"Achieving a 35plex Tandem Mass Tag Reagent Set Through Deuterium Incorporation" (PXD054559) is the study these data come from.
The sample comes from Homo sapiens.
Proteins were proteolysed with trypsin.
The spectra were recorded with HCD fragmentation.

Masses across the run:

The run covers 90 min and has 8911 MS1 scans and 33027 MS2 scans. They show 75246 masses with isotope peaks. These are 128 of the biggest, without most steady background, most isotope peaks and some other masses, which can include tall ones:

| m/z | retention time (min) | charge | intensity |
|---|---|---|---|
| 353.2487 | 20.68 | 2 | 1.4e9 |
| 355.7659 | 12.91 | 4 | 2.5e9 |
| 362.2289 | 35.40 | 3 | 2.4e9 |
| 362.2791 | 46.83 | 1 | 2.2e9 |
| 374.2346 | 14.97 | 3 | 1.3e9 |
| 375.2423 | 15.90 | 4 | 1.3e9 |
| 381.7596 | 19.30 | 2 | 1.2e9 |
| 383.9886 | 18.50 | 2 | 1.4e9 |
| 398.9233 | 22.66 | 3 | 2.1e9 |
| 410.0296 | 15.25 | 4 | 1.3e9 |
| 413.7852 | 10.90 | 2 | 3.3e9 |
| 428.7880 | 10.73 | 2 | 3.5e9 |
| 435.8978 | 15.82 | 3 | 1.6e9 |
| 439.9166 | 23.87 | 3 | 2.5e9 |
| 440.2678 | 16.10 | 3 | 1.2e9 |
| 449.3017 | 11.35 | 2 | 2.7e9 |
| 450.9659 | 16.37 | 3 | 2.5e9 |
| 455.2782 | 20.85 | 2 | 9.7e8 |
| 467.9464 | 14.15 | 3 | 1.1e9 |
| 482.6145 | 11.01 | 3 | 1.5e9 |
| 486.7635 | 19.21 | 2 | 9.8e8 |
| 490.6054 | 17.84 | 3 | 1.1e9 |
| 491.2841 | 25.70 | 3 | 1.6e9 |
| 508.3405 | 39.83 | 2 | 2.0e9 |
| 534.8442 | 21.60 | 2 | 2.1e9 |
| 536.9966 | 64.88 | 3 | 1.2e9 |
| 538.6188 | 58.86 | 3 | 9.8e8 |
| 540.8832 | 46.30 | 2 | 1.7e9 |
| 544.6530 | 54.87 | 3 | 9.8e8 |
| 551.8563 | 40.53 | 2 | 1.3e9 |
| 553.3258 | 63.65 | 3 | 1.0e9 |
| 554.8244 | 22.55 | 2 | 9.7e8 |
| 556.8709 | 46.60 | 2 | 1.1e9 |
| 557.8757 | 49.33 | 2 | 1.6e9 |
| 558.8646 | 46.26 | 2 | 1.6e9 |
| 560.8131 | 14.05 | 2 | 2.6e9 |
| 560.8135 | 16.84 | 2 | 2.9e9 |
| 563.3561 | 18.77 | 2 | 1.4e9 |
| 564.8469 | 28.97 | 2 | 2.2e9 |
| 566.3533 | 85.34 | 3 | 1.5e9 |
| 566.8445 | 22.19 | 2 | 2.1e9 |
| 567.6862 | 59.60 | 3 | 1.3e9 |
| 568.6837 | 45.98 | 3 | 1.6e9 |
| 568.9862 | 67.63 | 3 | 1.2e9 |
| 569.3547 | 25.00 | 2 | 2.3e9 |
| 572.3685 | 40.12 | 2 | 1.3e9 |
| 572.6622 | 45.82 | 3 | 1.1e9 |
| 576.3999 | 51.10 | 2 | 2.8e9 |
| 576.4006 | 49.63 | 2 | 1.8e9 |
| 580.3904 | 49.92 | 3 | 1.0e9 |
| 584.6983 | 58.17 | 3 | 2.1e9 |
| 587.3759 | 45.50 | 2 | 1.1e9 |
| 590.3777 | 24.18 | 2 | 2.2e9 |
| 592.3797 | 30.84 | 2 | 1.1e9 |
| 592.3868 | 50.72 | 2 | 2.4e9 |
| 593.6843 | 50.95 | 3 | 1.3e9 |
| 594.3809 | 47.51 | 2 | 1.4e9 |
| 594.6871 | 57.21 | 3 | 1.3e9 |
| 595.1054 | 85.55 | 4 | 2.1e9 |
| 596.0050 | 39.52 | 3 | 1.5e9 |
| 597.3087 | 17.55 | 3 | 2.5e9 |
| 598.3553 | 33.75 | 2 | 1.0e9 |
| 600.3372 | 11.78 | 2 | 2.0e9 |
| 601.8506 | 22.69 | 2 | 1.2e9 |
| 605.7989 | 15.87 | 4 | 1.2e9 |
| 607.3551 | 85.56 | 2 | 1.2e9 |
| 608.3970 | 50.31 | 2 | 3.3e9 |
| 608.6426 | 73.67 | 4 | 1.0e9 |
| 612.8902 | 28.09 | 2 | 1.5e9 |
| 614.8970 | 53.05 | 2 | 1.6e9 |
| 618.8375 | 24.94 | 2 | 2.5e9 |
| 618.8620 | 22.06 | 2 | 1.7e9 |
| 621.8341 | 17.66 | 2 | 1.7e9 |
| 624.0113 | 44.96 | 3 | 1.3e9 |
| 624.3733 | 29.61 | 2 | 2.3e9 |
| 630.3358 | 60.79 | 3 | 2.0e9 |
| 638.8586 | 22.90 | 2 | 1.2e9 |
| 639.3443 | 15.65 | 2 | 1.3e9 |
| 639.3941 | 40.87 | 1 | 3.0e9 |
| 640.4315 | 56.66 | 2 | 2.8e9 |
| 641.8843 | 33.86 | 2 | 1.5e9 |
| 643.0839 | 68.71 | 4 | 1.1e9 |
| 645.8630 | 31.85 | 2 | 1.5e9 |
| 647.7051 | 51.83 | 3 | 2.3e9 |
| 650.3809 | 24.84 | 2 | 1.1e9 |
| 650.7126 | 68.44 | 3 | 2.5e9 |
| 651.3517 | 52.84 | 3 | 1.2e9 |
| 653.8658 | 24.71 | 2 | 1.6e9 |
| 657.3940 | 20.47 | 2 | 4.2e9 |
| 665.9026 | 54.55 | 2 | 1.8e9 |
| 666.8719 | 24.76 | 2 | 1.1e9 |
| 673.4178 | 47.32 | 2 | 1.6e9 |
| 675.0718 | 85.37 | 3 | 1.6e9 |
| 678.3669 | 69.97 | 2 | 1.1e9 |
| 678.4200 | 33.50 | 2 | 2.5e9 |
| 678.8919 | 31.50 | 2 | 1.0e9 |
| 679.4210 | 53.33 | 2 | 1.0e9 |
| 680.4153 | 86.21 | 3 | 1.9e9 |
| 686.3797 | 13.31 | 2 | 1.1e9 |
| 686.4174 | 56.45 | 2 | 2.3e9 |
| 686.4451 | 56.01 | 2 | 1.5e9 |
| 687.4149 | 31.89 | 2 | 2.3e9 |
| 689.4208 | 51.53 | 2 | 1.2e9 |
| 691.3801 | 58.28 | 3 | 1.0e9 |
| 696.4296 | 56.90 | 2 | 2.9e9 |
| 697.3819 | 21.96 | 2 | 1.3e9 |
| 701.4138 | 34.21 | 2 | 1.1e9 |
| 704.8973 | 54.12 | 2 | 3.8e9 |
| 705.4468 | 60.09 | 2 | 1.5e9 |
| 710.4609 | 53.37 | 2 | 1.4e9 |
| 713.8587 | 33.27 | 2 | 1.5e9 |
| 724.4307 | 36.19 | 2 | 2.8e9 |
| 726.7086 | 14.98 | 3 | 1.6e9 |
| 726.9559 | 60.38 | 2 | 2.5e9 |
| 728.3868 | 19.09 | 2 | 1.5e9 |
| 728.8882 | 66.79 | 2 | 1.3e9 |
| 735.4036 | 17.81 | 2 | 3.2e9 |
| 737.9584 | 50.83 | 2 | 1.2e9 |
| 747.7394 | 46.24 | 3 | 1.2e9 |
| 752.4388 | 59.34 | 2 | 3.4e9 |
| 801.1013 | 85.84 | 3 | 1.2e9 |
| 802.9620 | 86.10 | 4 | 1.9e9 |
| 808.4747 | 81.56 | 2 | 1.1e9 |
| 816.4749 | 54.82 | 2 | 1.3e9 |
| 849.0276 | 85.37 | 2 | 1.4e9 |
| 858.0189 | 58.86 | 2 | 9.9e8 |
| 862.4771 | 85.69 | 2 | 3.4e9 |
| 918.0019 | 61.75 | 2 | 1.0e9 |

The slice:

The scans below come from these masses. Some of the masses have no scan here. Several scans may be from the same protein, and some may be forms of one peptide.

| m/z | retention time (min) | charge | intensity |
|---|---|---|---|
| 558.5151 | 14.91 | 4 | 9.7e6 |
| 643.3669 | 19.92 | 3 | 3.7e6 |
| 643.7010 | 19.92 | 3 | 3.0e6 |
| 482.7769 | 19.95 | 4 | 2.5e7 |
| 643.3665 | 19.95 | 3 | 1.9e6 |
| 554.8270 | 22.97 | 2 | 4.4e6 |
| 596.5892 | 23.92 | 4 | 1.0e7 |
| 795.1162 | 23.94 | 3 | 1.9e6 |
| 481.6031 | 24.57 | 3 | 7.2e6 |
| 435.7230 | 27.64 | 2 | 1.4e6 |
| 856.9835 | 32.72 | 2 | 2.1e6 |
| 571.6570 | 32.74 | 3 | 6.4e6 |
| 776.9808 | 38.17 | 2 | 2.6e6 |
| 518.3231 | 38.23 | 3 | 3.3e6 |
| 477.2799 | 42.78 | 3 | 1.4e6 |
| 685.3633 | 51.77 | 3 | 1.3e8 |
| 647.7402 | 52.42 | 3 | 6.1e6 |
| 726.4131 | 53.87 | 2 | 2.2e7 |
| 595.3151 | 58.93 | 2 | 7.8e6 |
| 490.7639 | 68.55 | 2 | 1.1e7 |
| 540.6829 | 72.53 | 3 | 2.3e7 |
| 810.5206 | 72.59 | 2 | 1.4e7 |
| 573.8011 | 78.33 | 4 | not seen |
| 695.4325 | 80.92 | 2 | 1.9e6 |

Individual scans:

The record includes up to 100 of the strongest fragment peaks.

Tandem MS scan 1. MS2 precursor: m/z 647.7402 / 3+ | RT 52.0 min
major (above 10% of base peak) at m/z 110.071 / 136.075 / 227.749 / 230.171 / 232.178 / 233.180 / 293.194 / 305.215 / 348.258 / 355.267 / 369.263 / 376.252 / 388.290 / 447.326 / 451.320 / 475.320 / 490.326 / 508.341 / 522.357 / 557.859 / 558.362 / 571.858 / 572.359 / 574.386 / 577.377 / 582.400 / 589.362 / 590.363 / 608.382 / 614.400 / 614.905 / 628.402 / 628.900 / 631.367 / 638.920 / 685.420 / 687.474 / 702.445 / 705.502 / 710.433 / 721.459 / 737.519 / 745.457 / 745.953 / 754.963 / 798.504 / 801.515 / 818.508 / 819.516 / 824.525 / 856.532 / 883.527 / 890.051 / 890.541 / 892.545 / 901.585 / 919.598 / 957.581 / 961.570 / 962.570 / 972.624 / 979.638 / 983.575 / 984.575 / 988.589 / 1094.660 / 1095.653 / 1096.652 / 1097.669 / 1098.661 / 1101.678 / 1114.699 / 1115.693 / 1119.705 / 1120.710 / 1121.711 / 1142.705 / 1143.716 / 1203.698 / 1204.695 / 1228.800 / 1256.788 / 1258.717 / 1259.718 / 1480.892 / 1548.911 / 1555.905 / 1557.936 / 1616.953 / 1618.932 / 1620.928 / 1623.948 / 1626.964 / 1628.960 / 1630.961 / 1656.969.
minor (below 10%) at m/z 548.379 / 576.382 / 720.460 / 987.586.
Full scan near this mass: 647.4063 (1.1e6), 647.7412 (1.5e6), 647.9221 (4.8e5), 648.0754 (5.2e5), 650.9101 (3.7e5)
Likeliest peptide: (+304.21)-K(+304.21)LEYIYAK(+304.21) isolated at M+1 - 0.99
From: MAX gene-associated protein (MGA, Q8IWI9)
Identified fragments:
451.320: y1
522.357: y2
685.420: y3
798.504: y4
961.570: y5
1203.698: y7
737.519: b1
369.263: b1 2+
979.638: b3
490.326: b3 2+
1142.705: b4
571.858: b4 2+
628.402: b5 2+
745.457: b7 2+
136.075: Imm-Y
305.215: cleaved tag
572.359: b4 2+ isotope
628.900: b5 2+ isotope
745.953: b7 2+ isotope
962.570: y5 isotope
1143.716: b4 isotope
1204.695: y7 isotope

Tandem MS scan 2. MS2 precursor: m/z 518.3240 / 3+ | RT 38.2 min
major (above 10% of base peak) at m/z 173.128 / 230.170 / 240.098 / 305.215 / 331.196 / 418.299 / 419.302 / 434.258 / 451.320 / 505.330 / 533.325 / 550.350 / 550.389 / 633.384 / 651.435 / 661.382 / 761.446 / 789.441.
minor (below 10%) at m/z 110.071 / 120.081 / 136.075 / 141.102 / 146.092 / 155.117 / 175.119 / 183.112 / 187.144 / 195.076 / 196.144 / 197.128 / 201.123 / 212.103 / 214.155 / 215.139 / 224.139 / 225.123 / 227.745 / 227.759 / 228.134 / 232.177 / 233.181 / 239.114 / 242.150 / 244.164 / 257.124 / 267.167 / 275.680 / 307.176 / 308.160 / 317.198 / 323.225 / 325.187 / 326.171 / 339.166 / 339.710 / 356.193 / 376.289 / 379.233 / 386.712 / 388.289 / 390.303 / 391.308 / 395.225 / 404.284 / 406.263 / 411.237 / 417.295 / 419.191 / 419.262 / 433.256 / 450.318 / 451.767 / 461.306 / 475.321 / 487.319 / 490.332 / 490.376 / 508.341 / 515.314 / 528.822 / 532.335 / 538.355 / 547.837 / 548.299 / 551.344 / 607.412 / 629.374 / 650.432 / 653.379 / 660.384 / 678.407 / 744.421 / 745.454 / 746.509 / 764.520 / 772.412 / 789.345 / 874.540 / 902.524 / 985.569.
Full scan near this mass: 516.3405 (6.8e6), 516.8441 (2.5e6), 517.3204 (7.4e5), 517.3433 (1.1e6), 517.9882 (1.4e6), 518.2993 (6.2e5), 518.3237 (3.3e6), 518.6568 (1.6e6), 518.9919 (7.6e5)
Likeliest peptide: (+304.21)-EVQQLTVK(+304.21) - 0.99
From: DNA topoisomerase 2-binding protein 1 (TOPBP1, Q92547)
Identified fragments:
451.320: y1
550.389: y2
651.435: y3
764.520: y4
434.258: b1
533.325: b2
661.382: b3
789.441: b4
902.524: b5
746.509: y4-H2O
515.314: b2-H2O
772.412: b4-NH3
985.569: b6-H2O
406.263: a1
505.330: a2
633.384: a3
761.446: a4
173.128: int TV-CO
183.112: int TV-H2O
187.144: int LT-CO
197.128: int LT-H2O
201.123: int TV
214.155: int QL-CO
215.139: int LT
228.134: int VQ
242.150: int QL
257.124: int QQ
356.193: int VQQ
305.215: cleaved tag

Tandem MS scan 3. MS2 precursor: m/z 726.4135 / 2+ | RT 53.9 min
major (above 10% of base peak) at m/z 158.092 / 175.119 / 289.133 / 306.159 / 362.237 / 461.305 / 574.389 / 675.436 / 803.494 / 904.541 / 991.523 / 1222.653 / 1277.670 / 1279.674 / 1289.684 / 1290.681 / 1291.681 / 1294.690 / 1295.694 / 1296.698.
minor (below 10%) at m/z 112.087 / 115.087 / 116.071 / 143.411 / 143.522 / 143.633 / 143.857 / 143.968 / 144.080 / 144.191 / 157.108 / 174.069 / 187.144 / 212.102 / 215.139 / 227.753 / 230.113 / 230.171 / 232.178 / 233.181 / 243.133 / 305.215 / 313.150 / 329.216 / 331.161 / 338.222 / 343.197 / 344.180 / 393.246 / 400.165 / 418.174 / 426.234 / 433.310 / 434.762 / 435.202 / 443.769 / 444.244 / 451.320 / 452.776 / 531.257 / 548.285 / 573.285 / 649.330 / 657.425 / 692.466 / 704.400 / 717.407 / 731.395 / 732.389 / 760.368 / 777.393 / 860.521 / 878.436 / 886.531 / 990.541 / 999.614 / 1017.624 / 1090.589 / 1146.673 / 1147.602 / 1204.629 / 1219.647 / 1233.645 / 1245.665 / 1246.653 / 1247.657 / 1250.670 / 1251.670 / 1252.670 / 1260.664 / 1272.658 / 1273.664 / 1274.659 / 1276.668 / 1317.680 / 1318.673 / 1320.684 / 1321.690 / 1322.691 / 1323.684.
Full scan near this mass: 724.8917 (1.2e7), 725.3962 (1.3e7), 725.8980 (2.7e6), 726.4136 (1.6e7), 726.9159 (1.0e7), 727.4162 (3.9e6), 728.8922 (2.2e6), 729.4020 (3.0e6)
Likeliest peptide: (+304.21)-GVLTQTLEMR - 0.99
From: DNA topoisomerase 2-binding protein 1 (TOPBP1, Q92547)
Identified fragments:
175.119: y1
306.159: y2
435.202: y3
548.285: y4
649.330: y5
777.393: y6
878.436: y7
991.523: y8
1090.589: y9
362.237: b1
461.305: b2
574.389: b3
675.436: b4
803.494: b5
904.541: b6
1017.624: b7
1146.673: b8
157.108: y1-H2O
158.092: y1-NH3
289.133: y2-NH3
418.174: y3-NH3
531.257: y4-NH3
760.368: y6-NH3
657.425: b4-H2O
886.531: b6-H2O
999.614: b7-H2O
433.310: a2
717.407: p-H2O 2+
313.150: int TQT-H2O
331.161: int TQT
343.197: int LTQ
344.180: int TLE
444.244: int LTQT
112.087: Imm-R-NH3
305.215: cleaved tag

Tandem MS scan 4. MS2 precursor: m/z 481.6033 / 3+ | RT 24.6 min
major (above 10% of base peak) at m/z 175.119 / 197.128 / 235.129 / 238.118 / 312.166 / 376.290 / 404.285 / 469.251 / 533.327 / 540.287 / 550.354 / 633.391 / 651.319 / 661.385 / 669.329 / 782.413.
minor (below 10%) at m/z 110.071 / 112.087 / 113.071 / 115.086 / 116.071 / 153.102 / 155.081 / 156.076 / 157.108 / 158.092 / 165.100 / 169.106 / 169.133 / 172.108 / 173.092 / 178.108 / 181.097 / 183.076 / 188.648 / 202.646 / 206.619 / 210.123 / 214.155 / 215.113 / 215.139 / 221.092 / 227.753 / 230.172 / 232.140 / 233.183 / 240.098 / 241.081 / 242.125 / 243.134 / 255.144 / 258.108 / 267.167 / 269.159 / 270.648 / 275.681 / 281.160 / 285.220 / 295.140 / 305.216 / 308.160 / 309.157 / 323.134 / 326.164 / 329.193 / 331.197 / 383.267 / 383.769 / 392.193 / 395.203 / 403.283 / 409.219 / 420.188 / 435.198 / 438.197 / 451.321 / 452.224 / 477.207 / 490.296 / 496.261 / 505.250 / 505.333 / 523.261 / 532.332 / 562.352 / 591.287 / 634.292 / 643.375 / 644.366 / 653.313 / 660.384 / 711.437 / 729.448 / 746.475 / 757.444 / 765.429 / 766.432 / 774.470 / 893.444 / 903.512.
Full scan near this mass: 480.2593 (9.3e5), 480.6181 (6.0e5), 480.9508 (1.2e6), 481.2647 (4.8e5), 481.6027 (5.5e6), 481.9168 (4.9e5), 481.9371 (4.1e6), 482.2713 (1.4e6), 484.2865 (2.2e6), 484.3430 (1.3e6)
Likeliest peptide: (+304.21)-VEQIEAGT(-18.01)PGR - 0.90
From: Thioredoxin reductase 1, cytoplasmic (TXNRD1, Q16881)
Identified fragments:
175.119: y1
232.140: y2
329.193: y3
165.100: y3 2+
206.619: y4 2+
469.251: y5
235.129: y5 2+
540.287: y6
270.648: y6 2+
669.329: y7
782.413: y8
404.285: b1
533.327: b2
661.385: b3
774.470: b4
903.512: b5
157.108: y1-H2O
158.092: y1-NH3
215.113: y2-NH3
312.166: y3-NH3
395.203: y4-NH3
452.224: y5-NH3
523.261: y6-NH3
651.319: y7-H2O
326.164: y7-H2O 2+
893.444: y9-NH3
643.375: b3-H2O
757.444: b4-NH3
376.290: a1
505.333: a2
633.391: a3
746.475: a4
153.102: int T(-18.01)P-CO
155.081: int PG
181.097: int T(-18.01)P
215.139: int IE-CO
238.118: int GT(-18.01)P
240.098: int EQ-H2O
243.134: int IE
258.108: int EQ
295.140: int GT(-18.01)PG
309.157: int AGT(-18.01)P
112.087: Imm-R-NH3
305.216: cleaved tag

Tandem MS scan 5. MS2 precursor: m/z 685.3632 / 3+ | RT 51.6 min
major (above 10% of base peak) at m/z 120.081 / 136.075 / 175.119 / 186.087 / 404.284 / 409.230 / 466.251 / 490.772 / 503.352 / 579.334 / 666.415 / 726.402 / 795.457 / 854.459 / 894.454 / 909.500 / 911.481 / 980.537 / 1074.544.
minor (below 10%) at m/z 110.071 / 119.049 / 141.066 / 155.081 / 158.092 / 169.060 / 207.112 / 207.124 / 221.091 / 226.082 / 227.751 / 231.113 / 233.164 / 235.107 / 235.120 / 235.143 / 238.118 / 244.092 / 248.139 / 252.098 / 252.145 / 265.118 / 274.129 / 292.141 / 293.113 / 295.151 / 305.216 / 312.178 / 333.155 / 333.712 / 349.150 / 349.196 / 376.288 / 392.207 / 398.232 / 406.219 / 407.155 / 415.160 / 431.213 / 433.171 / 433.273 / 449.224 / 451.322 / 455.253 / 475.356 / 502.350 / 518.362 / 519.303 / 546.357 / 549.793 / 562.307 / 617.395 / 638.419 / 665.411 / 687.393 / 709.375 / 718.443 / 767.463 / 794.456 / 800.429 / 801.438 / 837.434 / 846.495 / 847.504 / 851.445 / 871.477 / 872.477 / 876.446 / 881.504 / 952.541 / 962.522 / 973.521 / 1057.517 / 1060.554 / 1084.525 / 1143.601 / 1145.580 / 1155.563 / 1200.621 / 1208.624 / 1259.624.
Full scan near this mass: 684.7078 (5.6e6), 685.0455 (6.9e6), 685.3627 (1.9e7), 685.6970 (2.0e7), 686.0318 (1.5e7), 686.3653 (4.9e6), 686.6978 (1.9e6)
Likeliest peptide: (+304.21)-VVYENAYGQFIGPHR - 0.99
From: Thioredoxin reductase 1, cytoplasmic (TXNRD1, Q16881)
Identified fragments:
175.119: y1
312.178: y2
409.230: y3
466.251: y4
579.334: y5
726.402: y6
854.459: y7
911.481: y8
1074.544: y9
1145.580: y10
1259.624: y11
404.284: b1
503.352: b2
666.415: b3
795.457: b4
909.500: b5
980.537: b6
1143.601: b7
1200.621: b8
158.092: y1-NH3
295.151: y2-NH3
392.207: y3-NH3
449.224: y4-NH3
562.307: y5-NH3
709.375: y6-NH3
837.434: y7-NH3
894.454: y8-NH3
1057.517: y9-NH3
962.522: b6-H2O
376.288: a1
475.356: a2
638.419: a3
767.463: a4
881.504: a5
952.541: a6
155.081: int GP
186.087: int NA
207.112: int AY-CO
207.124: int PH-CO
221.091: int YG
226.082: int EN-H2O
235.107: int AY
235.120: int PH
244.092: int EN
265.118: int YE-CO
292.141: int GPH
293.113: int YE
333.155: int GQF
349.150: int NAY
407.155: int YEN
110.071: Imm-H
120.081: Imm-F
136.075: Imm-Y
305.216: cleaved tag
Another precursor seems to contribute: (+304.21)-AGIATQFSTANGQVNLR, charge 3, m/z 684.71; its peaks: b2 433.273, b3 546.357, b4 617.395, b5 718.443, b6 846.495, y8 871.477

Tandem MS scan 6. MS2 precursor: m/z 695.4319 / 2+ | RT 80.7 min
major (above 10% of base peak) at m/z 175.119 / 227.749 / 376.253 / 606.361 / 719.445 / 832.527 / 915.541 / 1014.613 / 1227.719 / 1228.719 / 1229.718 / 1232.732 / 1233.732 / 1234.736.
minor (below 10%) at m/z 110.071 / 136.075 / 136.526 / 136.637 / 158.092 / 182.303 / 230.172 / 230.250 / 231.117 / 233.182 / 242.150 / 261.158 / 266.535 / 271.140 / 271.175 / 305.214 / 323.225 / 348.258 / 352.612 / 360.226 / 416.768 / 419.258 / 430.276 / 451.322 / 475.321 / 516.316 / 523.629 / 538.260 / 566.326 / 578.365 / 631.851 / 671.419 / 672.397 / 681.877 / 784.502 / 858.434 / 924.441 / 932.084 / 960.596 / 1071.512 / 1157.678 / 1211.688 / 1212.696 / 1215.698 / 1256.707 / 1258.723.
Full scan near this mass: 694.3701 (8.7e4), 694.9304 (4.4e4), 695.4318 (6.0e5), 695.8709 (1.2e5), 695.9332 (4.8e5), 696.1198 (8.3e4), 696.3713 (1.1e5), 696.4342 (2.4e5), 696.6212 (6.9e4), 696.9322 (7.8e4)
Likeliest peptide: (+304.21)-AVMLIQAAIR - 0.99
From: Unconventional myosin-XIX (MYO19, Q96H55)
Identified fragments:
175.119: y1
430.276: y4
671.419: y6
784.502: y7
915.541: y8
1014.613: y9
376.253: b1
475.321: b2
606.361: b3
719.445: b4
832.527: b5
960.596: b6
158.092: y1-NH3
271.175: y2-NH3
348.258: a1
578.365: a3
271.140: int QAA
305.214: cleaved tag

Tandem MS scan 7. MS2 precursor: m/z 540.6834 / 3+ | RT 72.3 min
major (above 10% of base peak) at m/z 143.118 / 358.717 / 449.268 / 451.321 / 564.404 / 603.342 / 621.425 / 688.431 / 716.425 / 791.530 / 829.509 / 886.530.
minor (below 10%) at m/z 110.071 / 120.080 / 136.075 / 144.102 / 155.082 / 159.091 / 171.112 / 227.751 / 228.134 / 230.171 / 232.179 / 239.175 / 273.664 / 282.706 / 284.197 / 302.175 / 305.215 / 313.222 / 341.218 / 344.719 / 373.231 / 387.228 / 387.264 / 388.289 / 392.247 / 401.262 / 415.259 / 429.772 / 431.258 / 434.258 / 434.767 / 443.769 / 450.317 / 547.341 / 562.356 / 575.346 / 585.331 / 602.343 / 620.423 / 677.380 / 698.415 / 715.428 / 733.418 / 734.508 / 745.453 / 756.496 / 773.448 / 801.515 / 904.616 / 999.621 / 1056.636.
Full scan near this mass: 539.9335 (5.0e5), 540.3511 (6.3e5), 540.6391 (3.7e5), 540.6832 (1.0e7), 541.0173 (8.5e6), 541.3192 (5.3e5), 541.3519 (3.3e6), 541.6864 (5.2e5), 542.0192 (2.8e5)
Likeliest peptide: (+304.21)-SGPGLIGLGIK(+304.21) - 0.99
From: Superkiller complex protein 3 (SKIC3, Q6PGP7)
Identified fragments:
451.321: y1
564.404: y2
282.706: y2 2+
621.425: y3
734.508: y4
791.530: y5
904.616: y6
392.247: b1
449.268: b2
603.342: b4
716.425: b5
829.509: b6
886.530: b7
999.621: b8
1056.636: b9
431.258: b2-H2O
585.331: b4-H2O
698.415: b5-H2O
575.346: a4
688.431: a5
801.515: a6
143.118: int GL-CO
155.082: int GP
171.112: int GL
228.134: int GLG
284.197: int GLI
341.218: int GLIG
305.215: cleaved tag

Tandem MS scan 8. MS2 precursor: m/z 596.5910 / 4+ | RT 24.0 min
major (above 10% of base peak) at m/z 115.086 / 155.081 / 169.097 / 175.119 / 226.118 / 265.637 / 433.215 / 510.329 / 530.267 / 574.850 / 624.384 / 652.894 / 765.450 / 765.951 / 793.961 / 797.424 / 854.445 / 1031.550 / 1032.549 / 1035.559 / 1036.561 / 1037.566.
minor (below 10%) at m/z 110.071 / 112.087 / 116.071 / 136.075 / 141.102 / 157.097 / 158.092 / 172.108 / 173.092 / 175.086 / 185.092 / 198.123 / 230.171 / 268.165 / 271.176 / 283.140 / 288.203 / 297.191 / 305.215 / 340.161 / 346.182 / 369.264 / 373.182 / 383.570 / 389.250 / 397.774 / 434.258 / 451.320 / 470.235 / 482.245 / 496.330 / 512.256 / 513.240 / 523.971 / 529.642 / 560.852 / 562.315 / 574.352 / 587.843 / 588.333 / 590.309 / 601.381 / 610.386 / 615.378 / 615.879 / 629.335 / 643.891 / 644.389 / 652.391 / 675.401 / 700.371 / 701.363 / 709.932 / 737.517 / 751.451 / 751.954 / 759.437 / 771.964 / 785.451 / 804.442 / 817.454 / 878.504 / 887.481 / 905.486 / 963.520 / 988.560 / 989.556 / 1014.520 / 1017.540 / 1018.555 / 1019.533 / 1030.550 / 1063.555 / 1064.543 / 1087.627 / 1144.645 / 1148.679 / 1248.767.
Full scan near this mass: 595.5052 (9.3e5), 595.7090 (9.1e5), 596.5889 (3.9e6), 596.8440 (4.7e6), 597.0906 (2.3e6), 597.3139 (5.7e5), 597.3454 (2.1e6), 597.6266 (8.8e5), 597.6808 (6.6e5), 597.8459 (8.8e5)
Likeliest peptide: (+304.21)-K(+304.21)GPQEVGPQGPAVPSGGGR - 0.99
From: Chromosome transmission fidelity protein 18 homolog (CHTF18, Q8WVB6)
Identified fragments:
175.119: y1
346.182: y4
433.215: y5
530.267: y6
265.637: y6 2+
629.335: y7
700.371: y8
797.424: y9
854.445: y10
737.517: b1
369.264: b1 2+
397.774: b2 2+
510.329: b4 2+
1148.679: b5
574.850: b5 2+
624.384: b6 2+
652.894: b7 2+
765.450: b9 2+
793.961: b10 2+
158.092: y1-NH3
512.256: y6-H2O
513.240: y6-NH3
615.378: b6-H2O 2+
643.891: b7-H2O 2+
785.451: b10-NH3 2+
141.102: int PA-CO
155.081: int GP
157.097: int VG
169.097: int PA
185.092: int PS
198.123: int PQ-CO
226.118: int PQ
268.165: int PAV
283.140: int GPQ
340.161: int GPQG
112.087: Imm-R-NH3
305.215: cleaved tag
615.879: b6-H2O 2+ isotope
644.389: b7-H2O 2+ isotope
765.951: b9 2+ isotope

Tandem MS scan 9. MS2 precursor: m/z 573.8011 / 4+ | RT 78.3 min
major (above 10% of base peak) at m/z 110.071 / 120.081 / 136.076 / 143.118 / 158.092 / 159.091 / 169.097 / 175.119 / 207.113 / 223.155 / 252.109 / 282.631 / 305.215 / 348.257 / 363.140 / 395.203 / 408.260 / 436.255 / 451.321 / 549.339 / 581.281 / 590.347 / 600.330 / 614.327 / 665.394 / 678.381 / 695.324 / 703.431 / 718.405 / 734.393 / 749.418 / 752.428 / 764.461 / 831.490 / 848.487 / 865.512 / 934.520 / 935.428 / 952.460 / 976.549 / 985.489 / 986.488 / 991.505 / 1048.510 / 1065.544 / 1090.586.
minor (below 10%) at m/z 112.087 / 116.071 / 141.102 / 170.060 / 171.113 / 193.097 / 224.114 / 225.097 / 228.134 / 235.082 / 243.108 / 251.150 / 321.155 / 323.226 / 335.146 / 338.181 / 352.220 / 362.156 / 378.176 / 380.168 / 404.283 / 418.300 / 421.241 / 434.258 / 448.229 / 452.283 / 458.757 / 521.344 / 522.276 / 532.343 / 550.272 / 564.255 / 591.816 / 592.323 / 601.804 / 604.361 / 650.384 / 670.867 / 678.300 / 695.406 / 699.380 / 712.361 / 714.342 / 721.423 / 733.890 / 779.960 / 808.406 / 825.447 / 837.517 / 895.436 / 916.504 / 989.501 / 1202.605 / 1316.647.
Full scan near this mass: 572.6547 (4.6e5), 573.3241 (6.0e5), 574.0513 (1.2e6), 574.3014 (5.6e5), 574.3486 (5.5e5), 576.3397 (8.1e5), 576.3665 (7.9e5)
Likeliest peptide: (+304.21)-MIEAVQNHIGSLNWGYR - 0.99
From: Thioredoxin reductase 1, cytoplasmic (TXNRD1, Q16881)
Identified fragments:
175.119: y1
338.181: y2
395.203: y3
581.281: y4
695.324: y5
808.406: y6
895.436: y7
448.229: y7 2+
952.460: y8
1065.544: y9
1202.605: y10
601.804: y10 2+
1316.647: y11
436.255: b1
549.339: b2
678.381: b3
749.418: b4
848.487: b5
976.549: b6
1090.586: b7
614.327: b8 2+
670.867: b9 2+
699.380: b10 2+
158.092: y1-NH3
321.155: y2-NH3
378.176: y3-NH3
564.255: y4-NH3
282.631: y4-NH3 2+
678.300: y5-NH3
935.428: y8-NH3
1048.510: y9-NH3
714.342: y12-NH3 2+
733.890: b11-H2O 2+
408.260: a1
521.344: a2
650.384: a3
721.423: a4
143.118: int AV-CO
171.113: int AV
223.155: int HI-CO
224.114: int NH-CO
228.134: int VQ
243.108: int QN
251.150: int HI
252.109: int NH
380.168: int QNH
110.071: Imm-H
112.087: Imm-R-NH3
136.076: Imm-Y
159.091: Imm-W
305.215: cleaved tag
734.393: b11-H2O 2+ isotope

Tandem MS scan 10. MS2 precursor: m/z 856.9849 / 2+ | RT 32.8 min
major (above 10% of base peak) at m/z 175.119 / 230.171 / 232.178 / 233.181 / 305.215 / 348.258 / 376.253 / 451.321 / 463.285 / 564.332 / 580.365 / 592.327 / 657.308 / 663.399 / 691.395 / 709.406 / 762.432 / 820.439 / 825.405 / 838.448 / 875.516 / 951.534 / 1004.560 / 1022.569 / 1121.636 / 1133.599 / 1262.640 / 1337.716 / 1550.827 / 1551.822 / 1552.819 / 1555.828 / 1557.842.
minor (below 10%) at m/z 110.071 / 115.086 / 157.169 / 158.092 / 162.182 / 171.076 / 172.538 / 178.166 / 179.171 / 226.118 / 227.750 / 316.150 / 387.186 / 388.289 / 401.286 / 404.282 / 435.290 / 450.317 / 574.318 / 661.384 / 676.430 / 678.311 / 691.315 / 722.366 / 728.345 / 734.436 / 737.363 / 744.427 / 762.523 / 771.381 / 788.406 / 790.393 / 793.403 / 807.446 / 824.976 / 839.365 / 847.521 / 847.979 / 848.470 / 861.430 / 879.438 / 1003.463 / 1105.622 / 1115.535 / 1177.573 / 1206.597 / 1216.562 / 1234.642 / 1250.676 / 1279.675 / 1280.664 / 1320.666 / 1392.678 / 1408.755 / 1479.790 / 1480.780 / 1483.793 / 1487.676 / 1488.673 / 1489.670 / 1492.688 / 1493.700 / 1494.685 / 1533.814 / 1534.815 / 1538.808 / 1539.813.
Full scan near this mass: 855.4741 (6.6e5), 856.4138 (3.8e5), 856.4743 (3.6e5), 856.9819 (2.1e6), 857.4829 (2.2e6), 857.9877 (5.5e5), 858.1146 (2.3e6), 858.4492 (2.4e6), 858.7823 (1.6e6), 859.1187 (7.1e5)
Likeliest peptide: (+304.21)-ASEVAIEEEK(+304.21) - 0.99
From: Deoxynucleotidyltransferase terminal-interacting protein 2 (DNTTIP2, Q5QJE6)
Identified fragments:
451.321: y1
580.365: y2
709.406: y3
838.448: y4
951.534: y5
1022.569: y6
1121.636: y7
1250.676: y8
1337.716: y9
376.253: b1
463.285: b2
592.327: b3
691.395: b4
762.432: b5
875.516: b6
1004.560: b7
1133.599: b8
1262.640: b9
820.439: y4-H2O
574.318: b3-H2O
744.427: b5-H2O
348.258: a1
435.290: a2
564.332: a3
663.399: a4
734.436: a5
847.521: a6
1234.642: a9
847.979: p-H2O 2+
848.470: p-NH3 2+
316.150: int SEV
387.186: int SEVA
305.215: cleaved tag

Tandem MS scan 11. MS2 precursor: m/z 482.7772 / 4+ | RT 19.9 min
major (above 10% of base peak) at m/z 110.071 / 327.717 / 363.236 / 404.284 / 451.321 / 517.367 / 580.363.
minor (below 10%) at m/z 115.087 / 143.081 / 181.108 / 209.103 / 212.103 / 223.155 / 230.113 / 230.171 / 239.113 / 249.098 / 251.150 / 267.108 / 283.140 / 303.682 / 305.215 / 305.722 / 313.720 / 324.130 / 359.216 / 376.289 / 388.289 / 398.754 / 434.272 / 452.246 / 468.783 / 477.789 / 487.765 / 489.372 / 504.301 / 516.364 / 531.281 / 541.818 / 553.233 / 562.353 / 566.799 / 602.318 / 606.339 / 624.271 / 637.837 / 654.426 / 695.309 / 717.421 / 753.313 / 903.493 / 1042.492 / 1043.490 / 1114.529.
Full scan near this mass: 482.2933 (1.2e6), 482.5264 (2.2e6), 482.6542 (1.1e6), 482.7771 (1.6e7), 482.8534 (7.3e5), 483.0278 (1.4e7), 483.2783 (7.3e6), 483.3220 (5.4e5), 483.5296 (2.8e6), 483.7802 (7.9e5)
Likeliest peptide: (+304.21)-VLHAAASAGEHEK(+304.21) - 0.99
From: Chromosome transmission fidelity protein 18 homolog (CHTF18, Q8WVB6)
Identified fragments:
451.321: y1
580.363: y2
717.421: y3
359.216: y3 2+
903.493: y5
452.246: y5 2+
487.765: y6 2+
531.281: y7 2+
566.799: y8 2+
602.318: y9 2+
637.837: y10 2+
404.284: b1
517.367: b2
654.426: b3
327.717: b3 2+
363.236: b4 2+
398.754: b5 2+
434.272: b6 2+
477.789: b7 2+
541.818: b9 2+
606.339: b10 2+
562.353: y2-H2O
468.783: b7-H2O 2+
504.301: b8-H2O 2+
376.289: a1
489.372: a2
115.087: int AA-CO
143.081: int AA
181.108: int HA-CO
209.103: int HA
212.103: int AAS-H2O
223.155: int LH-CO
230.113: int AAS
239.113: int EH-CO
249.098: int EH-H2O
251.150: int LH
267.108: int EH
324.130: int GEH
110.071: Imm-H
305.215: cleaved tag

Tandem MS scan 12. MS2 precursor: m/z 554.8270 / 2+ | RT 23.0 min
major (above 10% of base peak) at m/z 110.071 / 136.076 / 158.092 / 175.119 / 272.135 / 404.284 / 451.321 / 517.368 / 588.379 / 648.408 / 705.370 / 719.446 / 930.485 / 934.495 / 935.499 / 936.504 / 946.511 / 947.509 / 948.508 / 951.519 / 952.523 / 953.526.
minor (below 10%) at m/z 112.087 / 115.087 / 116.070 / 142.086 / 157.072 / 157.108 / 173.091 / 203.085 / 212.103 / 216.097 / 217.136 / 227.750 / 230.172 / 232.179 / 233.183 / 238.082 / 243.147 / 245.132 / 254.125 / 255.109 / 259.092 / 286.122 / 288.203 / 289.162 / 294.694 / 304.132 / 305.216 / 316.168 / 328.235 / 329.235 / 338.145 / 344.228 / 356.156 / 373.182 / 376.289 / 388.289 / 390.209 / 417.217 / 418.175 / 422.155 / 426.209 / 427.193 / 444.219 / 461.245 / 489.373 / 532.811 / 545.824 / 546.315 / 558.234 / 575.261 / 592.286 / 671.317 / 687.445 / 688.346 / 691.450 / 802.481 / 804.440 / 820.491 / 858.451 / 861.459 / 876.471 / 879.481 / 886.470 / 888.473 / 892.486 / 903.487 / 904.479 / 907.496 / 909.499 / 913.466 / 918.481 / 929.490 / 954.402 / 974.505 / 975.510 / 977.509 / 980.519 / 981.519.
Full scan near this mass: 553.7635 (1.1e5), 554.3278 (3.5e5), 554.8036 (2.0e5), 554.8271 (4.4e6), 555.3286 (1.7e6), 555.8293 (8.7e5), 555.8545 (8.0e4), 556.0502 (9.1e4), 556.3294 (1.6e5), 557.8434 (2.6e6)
Likeliest peptide: (+304.21)-VIMATNR - 0.50; alternatively (+304.21)-VLMATNR - 0.50
The I/L forms fit the peaks equally well.
From: 26S proteasome regulatory subunit 7 (PSMC2, P35998) (or a close relative)
Identified fragments (best match):
175.119: y1
289.162: y2
390.209: y3
461.245: y4
592.286: y5
705.370: y6
404.284: b1
517.368: b2
648.408: b3
719.446: b4
820.491: b5
157.108: y1-H2O
158.092: y1-NH3
272.135: y2-NH3
373.182: y3-NH3
444.219: y4-NH3
575.261: y5-NH3
688.346: y6-NH3
802.481: b5-H2O
376.289: a1
489.373: a2
691.450: a4
545.824: p-H2O 2+
546.315: p-NH3 2+
286.122: int MAT-H2O
304.132: int MAT
316.168: int IMA
417.217: int IMAT
418.175: int MATN
112.087: Imm-R-NH3
305.216: cleaved tag

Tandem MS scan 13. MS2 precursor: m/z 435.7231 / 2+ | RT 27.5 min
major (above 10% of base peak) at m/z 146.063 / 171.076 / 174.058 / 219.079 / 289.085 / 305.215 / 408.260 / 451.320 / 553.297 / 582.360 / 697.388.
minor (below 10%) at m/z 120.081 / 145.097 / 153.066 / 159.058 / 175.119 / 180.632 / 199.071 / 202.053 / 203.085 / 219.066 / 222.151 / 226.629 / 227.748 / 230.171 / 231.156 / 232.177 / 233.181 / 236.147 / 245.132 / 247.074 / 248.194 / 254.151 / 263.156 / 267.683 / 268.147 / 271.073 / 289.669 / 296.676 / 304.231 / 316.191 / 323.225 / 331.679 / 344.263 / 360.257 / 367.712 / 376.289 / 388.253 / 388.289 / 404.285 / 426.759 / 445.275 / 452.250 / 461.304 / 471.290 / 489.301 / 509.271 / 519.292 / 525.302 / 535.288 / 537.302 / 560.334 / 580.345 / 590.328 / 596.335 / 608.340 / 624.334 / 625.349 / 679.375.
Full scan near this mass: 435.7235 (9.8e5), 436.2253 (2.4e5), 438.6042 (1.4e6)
Likeliest peptide: unidentified

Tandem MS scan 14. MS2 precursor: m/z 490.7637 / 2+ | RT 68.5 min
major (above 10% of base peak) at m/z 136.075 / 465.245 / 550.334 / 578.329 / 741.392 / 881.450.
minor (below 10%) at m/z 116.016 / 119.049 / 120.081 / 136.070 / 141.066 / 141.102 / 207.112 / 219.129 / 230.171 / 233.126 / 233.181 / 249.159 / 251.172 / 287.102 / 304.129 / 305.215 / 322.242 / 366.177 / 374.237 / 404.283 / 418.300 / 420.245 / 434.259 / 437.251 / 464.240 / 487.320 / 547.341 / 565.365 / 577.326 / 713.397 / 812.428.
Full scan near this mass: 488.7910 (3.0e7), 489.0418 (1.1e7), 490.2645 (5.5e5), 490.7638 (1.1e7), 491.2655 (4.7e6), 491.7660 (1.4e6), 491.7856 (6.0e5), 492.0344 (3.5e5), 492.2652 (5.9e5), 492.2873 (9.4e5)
Likeliest peptide: unidentified

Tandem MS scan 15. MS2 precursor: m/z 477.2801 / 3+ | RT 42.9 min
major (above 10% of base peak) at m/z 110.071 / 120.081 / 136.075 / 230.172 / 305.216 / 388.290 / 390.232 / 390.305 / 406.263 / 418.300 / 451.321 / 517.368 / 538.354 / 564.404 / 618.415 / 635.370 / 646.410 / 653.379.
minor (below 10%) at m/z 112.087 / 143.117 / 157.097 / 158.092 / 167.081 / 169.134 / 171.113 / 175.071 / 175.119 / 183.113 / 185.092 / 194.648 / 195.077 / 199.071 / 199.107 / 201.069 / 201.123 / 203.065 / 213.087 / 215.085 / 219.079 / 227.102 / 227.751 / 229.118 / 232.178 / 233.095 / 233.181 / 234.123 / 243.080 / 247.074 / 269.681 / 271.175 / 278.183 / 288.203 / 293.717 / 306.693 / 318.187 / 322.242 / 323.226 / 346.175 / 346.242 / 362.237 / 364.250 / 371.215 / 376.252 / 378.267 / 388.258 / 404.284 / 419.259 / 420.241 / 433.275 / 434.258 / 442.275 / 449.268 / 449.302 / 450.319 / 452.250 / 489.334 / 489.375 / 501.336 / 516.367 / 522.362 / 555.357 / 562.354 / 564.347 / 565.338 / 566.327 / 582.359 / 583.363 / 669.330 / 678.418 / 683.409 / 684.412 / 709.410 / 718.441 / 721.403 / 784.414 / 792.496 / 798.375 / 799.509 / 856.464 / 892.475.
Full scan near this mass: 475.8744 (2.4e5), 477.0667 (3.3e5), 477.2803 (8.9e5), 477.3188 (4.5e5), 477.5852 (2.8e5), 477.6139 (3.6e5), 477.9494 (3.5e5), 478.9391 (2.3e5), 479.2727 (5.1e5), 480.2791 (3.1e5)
Likeliest peptide: (+304.21)-LVEMDSK(+304.21) - 0.98
From: Superkiller complex protein 3 (SKIC3, Q6PGP7)
Identified fragments:
451.321: y1
538.354: y2
269.681: y2 2+
653.379: y3
784.414: y4
418.300: b1
517.368: b2
646.410: b3
892.475: b5
635.370: y3-H2O
318.187: y3-H2O 2+
390.305: a1
489.375: a2
618.415: a3
175.071: int DS-CO
201.123: int VE-CO
203.065: int DS
219.079: int MD-CO
229.118: int VE
247.074: int MD
305.216: cleaved tag

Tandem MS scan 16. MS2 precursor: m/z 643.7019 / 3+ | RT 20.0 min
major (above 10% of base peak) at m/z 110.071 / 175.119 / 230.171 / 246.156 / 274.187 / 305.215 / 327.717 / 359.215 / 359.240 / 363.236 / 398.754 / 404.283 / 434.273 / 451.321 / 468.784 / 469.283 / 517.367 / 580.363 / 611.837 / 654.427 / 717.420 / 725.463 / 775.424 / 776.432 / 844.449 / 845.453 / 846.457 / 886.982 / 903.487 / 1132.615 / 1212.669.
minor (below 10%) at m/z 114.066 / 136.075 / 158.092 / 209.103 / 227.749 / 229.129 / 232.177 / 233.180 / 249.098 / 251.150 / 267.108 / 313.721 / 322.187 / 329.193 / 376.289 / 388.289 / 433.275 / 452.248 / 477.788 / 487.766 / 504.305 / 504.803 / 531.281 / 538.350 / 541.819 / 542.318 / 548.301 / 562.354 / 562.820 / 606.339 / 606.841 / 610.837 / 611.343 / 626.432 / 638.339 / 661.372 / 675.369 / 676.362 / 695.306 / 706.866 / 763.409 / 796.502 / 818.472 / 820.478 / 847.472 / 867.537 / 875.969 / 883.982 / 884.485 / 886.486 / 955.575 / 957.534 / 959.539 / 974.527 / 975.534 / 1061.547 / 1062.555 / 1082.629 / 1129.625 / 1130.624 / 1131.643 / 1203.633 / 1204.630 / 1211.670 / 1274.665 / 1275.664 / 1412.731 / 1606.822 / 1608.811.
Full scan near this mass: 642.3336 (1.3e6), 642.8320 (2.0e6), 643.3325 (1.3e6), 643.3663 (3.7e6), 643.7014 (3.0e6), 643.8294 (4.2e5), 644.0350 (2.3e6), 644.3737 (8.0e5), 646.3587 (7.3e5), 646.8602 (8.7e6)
Likeliest peptide: (+304.21)-VLHAAASAGEHEK(+304.21) isolated at M+1 - 0.99
From: Chromosome transmission fidelity protein 18 homolog (CHTF18, Q8WVB6)
Identified fragments:
451.321: y1
580.363: y2
717.420: y3
359.215: y3 2+
846.457: y4
903.487: y5
452.248: y5 2+
974.527: y6
487.766: y6 2+
1061.547: y7
531.281: y7 2+
1203.633: y9
1274.665: y10
404.283: b1
517.367: b2
654.427: b3
327.717: b3 2+
725.463: b4
363.236: b4 2+
796.502: b5
398.754: b5 2+
867.537: b6
434.273: b6 2+
477.788: b7 2+
1082.629: b9
541.819: b9 2+
1211.670: b10
606.339: b10 2+
562.354: y2-H2O
468.784: b7-H2O 2+
504.305: b8-H2O 2+
376.289: a1
626.432: a3
209.103: int HA
249.098: int EH-H2O
251.150: int LH
267.108: int EH
322.187: int LHA
110.071: Imm-H
305.215: cleaved tag
469.283: b7-H2O 2+ isotope
504.803: b8-H2O 2+ isotope
542.318: b9 2+ isotope
606.841: b10 2+ isotope
975.534: y6 isotope
1062.555: y7 isotope
1204.630: y9 isotope
1212.669: b10 isotope
1275.664: y10 isotope

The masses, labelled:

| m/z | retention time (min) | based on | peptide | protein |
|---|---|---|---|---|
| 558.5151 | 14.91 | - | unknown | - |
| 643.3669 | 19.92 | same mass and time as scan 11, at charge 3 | (+304.21)-VLHAAASAGEHEK(+304.21) | CHTF18 |
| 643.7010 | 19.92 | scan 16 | (+304.21)-VLHAAASAGEHEK(+304.21) isolated at M+1 | CHTF18 |
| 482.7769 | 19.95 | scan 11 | (+304.21)-VLHAAASAGEHEK(+304.21) | CHTF18 |
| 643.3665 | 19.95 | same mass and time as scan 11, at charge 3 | (+304.21)-VLHAAASAGEHEK(+304.21) | CHTF18 |
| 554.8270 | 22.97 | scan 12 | (+304.21)-VIMATNR (I or L uncertain) | PSMC2 (or a close relative) |
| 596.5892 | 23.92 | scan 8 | (+304.21)-K(+304.21)GPQEVGPQGPAVPSGGGR | CHTF18 |
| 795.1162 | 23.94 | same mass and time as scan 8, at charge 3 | (+304.21)-K(+304.21)GPQEVGPQGPAVPSGGGR | CHTF18 |
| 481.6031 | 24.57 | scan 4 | (+304.21)-VEQIEAGT(-18.01)PGR | TXNRD1 |
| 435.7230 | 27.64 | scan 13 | unknown | - |
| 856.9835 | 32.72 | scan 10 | (+304.21)-ASEVAIEEEK(+304.21) | DNTTIP2 |
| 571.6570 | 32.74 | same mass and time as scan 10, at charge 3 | (+304.21)-ASEVAIEEEK(+304.21) | DNTTIP2 |
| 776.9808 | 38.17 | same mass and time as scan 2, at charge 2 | (+304.21)-EVQQLTVK(+304.21) | TOPBP1 |
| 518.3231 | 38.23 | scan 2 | (+304.21)-EVQQLTVK(+304.21) | TOPBP1 |
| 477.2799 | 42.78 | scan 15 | (+304.21)-LVEMDSK(+304.21) | SKIC3 |
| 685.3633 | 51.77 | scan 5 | (+304.21)-VVYENAYGQFIGPHR | TXNRD1 |
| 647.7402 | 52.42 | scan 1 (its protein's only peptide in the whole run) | (+304.21)-K(+304.21)LEYIYAK(+304.21) isolated at M+1 | MGA (rests on one peptide) |
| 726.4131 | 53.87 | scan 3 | (+304.21)-GVLTQTLEMR | TOPBP1 |
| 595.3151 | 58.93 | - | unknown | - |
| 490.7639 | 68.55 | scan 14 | unknown | - |
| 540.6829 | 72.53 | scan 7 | (+304.21)-SGPGLIGLGIK(+304.21) | SKIC3 |
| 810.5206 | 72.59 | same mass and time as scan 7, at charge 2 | (+304.21)-SGPGLIGLGIK(+304.21) | SKIC3 |
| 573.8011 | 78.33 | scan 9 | (+304.21)-MIEAVQNHIGSLNWGYR | TXNRD1 |
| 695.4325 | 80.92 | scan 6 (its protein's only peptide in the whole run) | (+304.21)-AVMLIQAAIR | MYO19 (rests on one peptide) |

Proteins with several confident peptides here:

- Scans 2 and 3: 2 peptides of DNA topoisomerase 2-binding protein 1 (TOPBP1, Q92547). These scans cover residues 217-224 and 1059-1068 of its 1522 residues.
- Scans 4, 5 and 9: 3 peptides of Thioredoxin reductase 1, cytoplasmic (TXNRD1, Q16881). These scans cover residues 251-267, 275-289 and 406-416 of its 649 residues.
- Scans 7 and 15: 2 peptides of Superkiller complex protein 3 (SKIC3, Q6PGP7). These scans cover residues 264-281 of its 1564 residues.
- Scans 8, 11 and 16: 2 peptides of Chromosome transmission fidelity protein 18 homolog (CHTF18, Q8WVB6). These scans cover residues 455-473 and 635-647 of its 975 residues.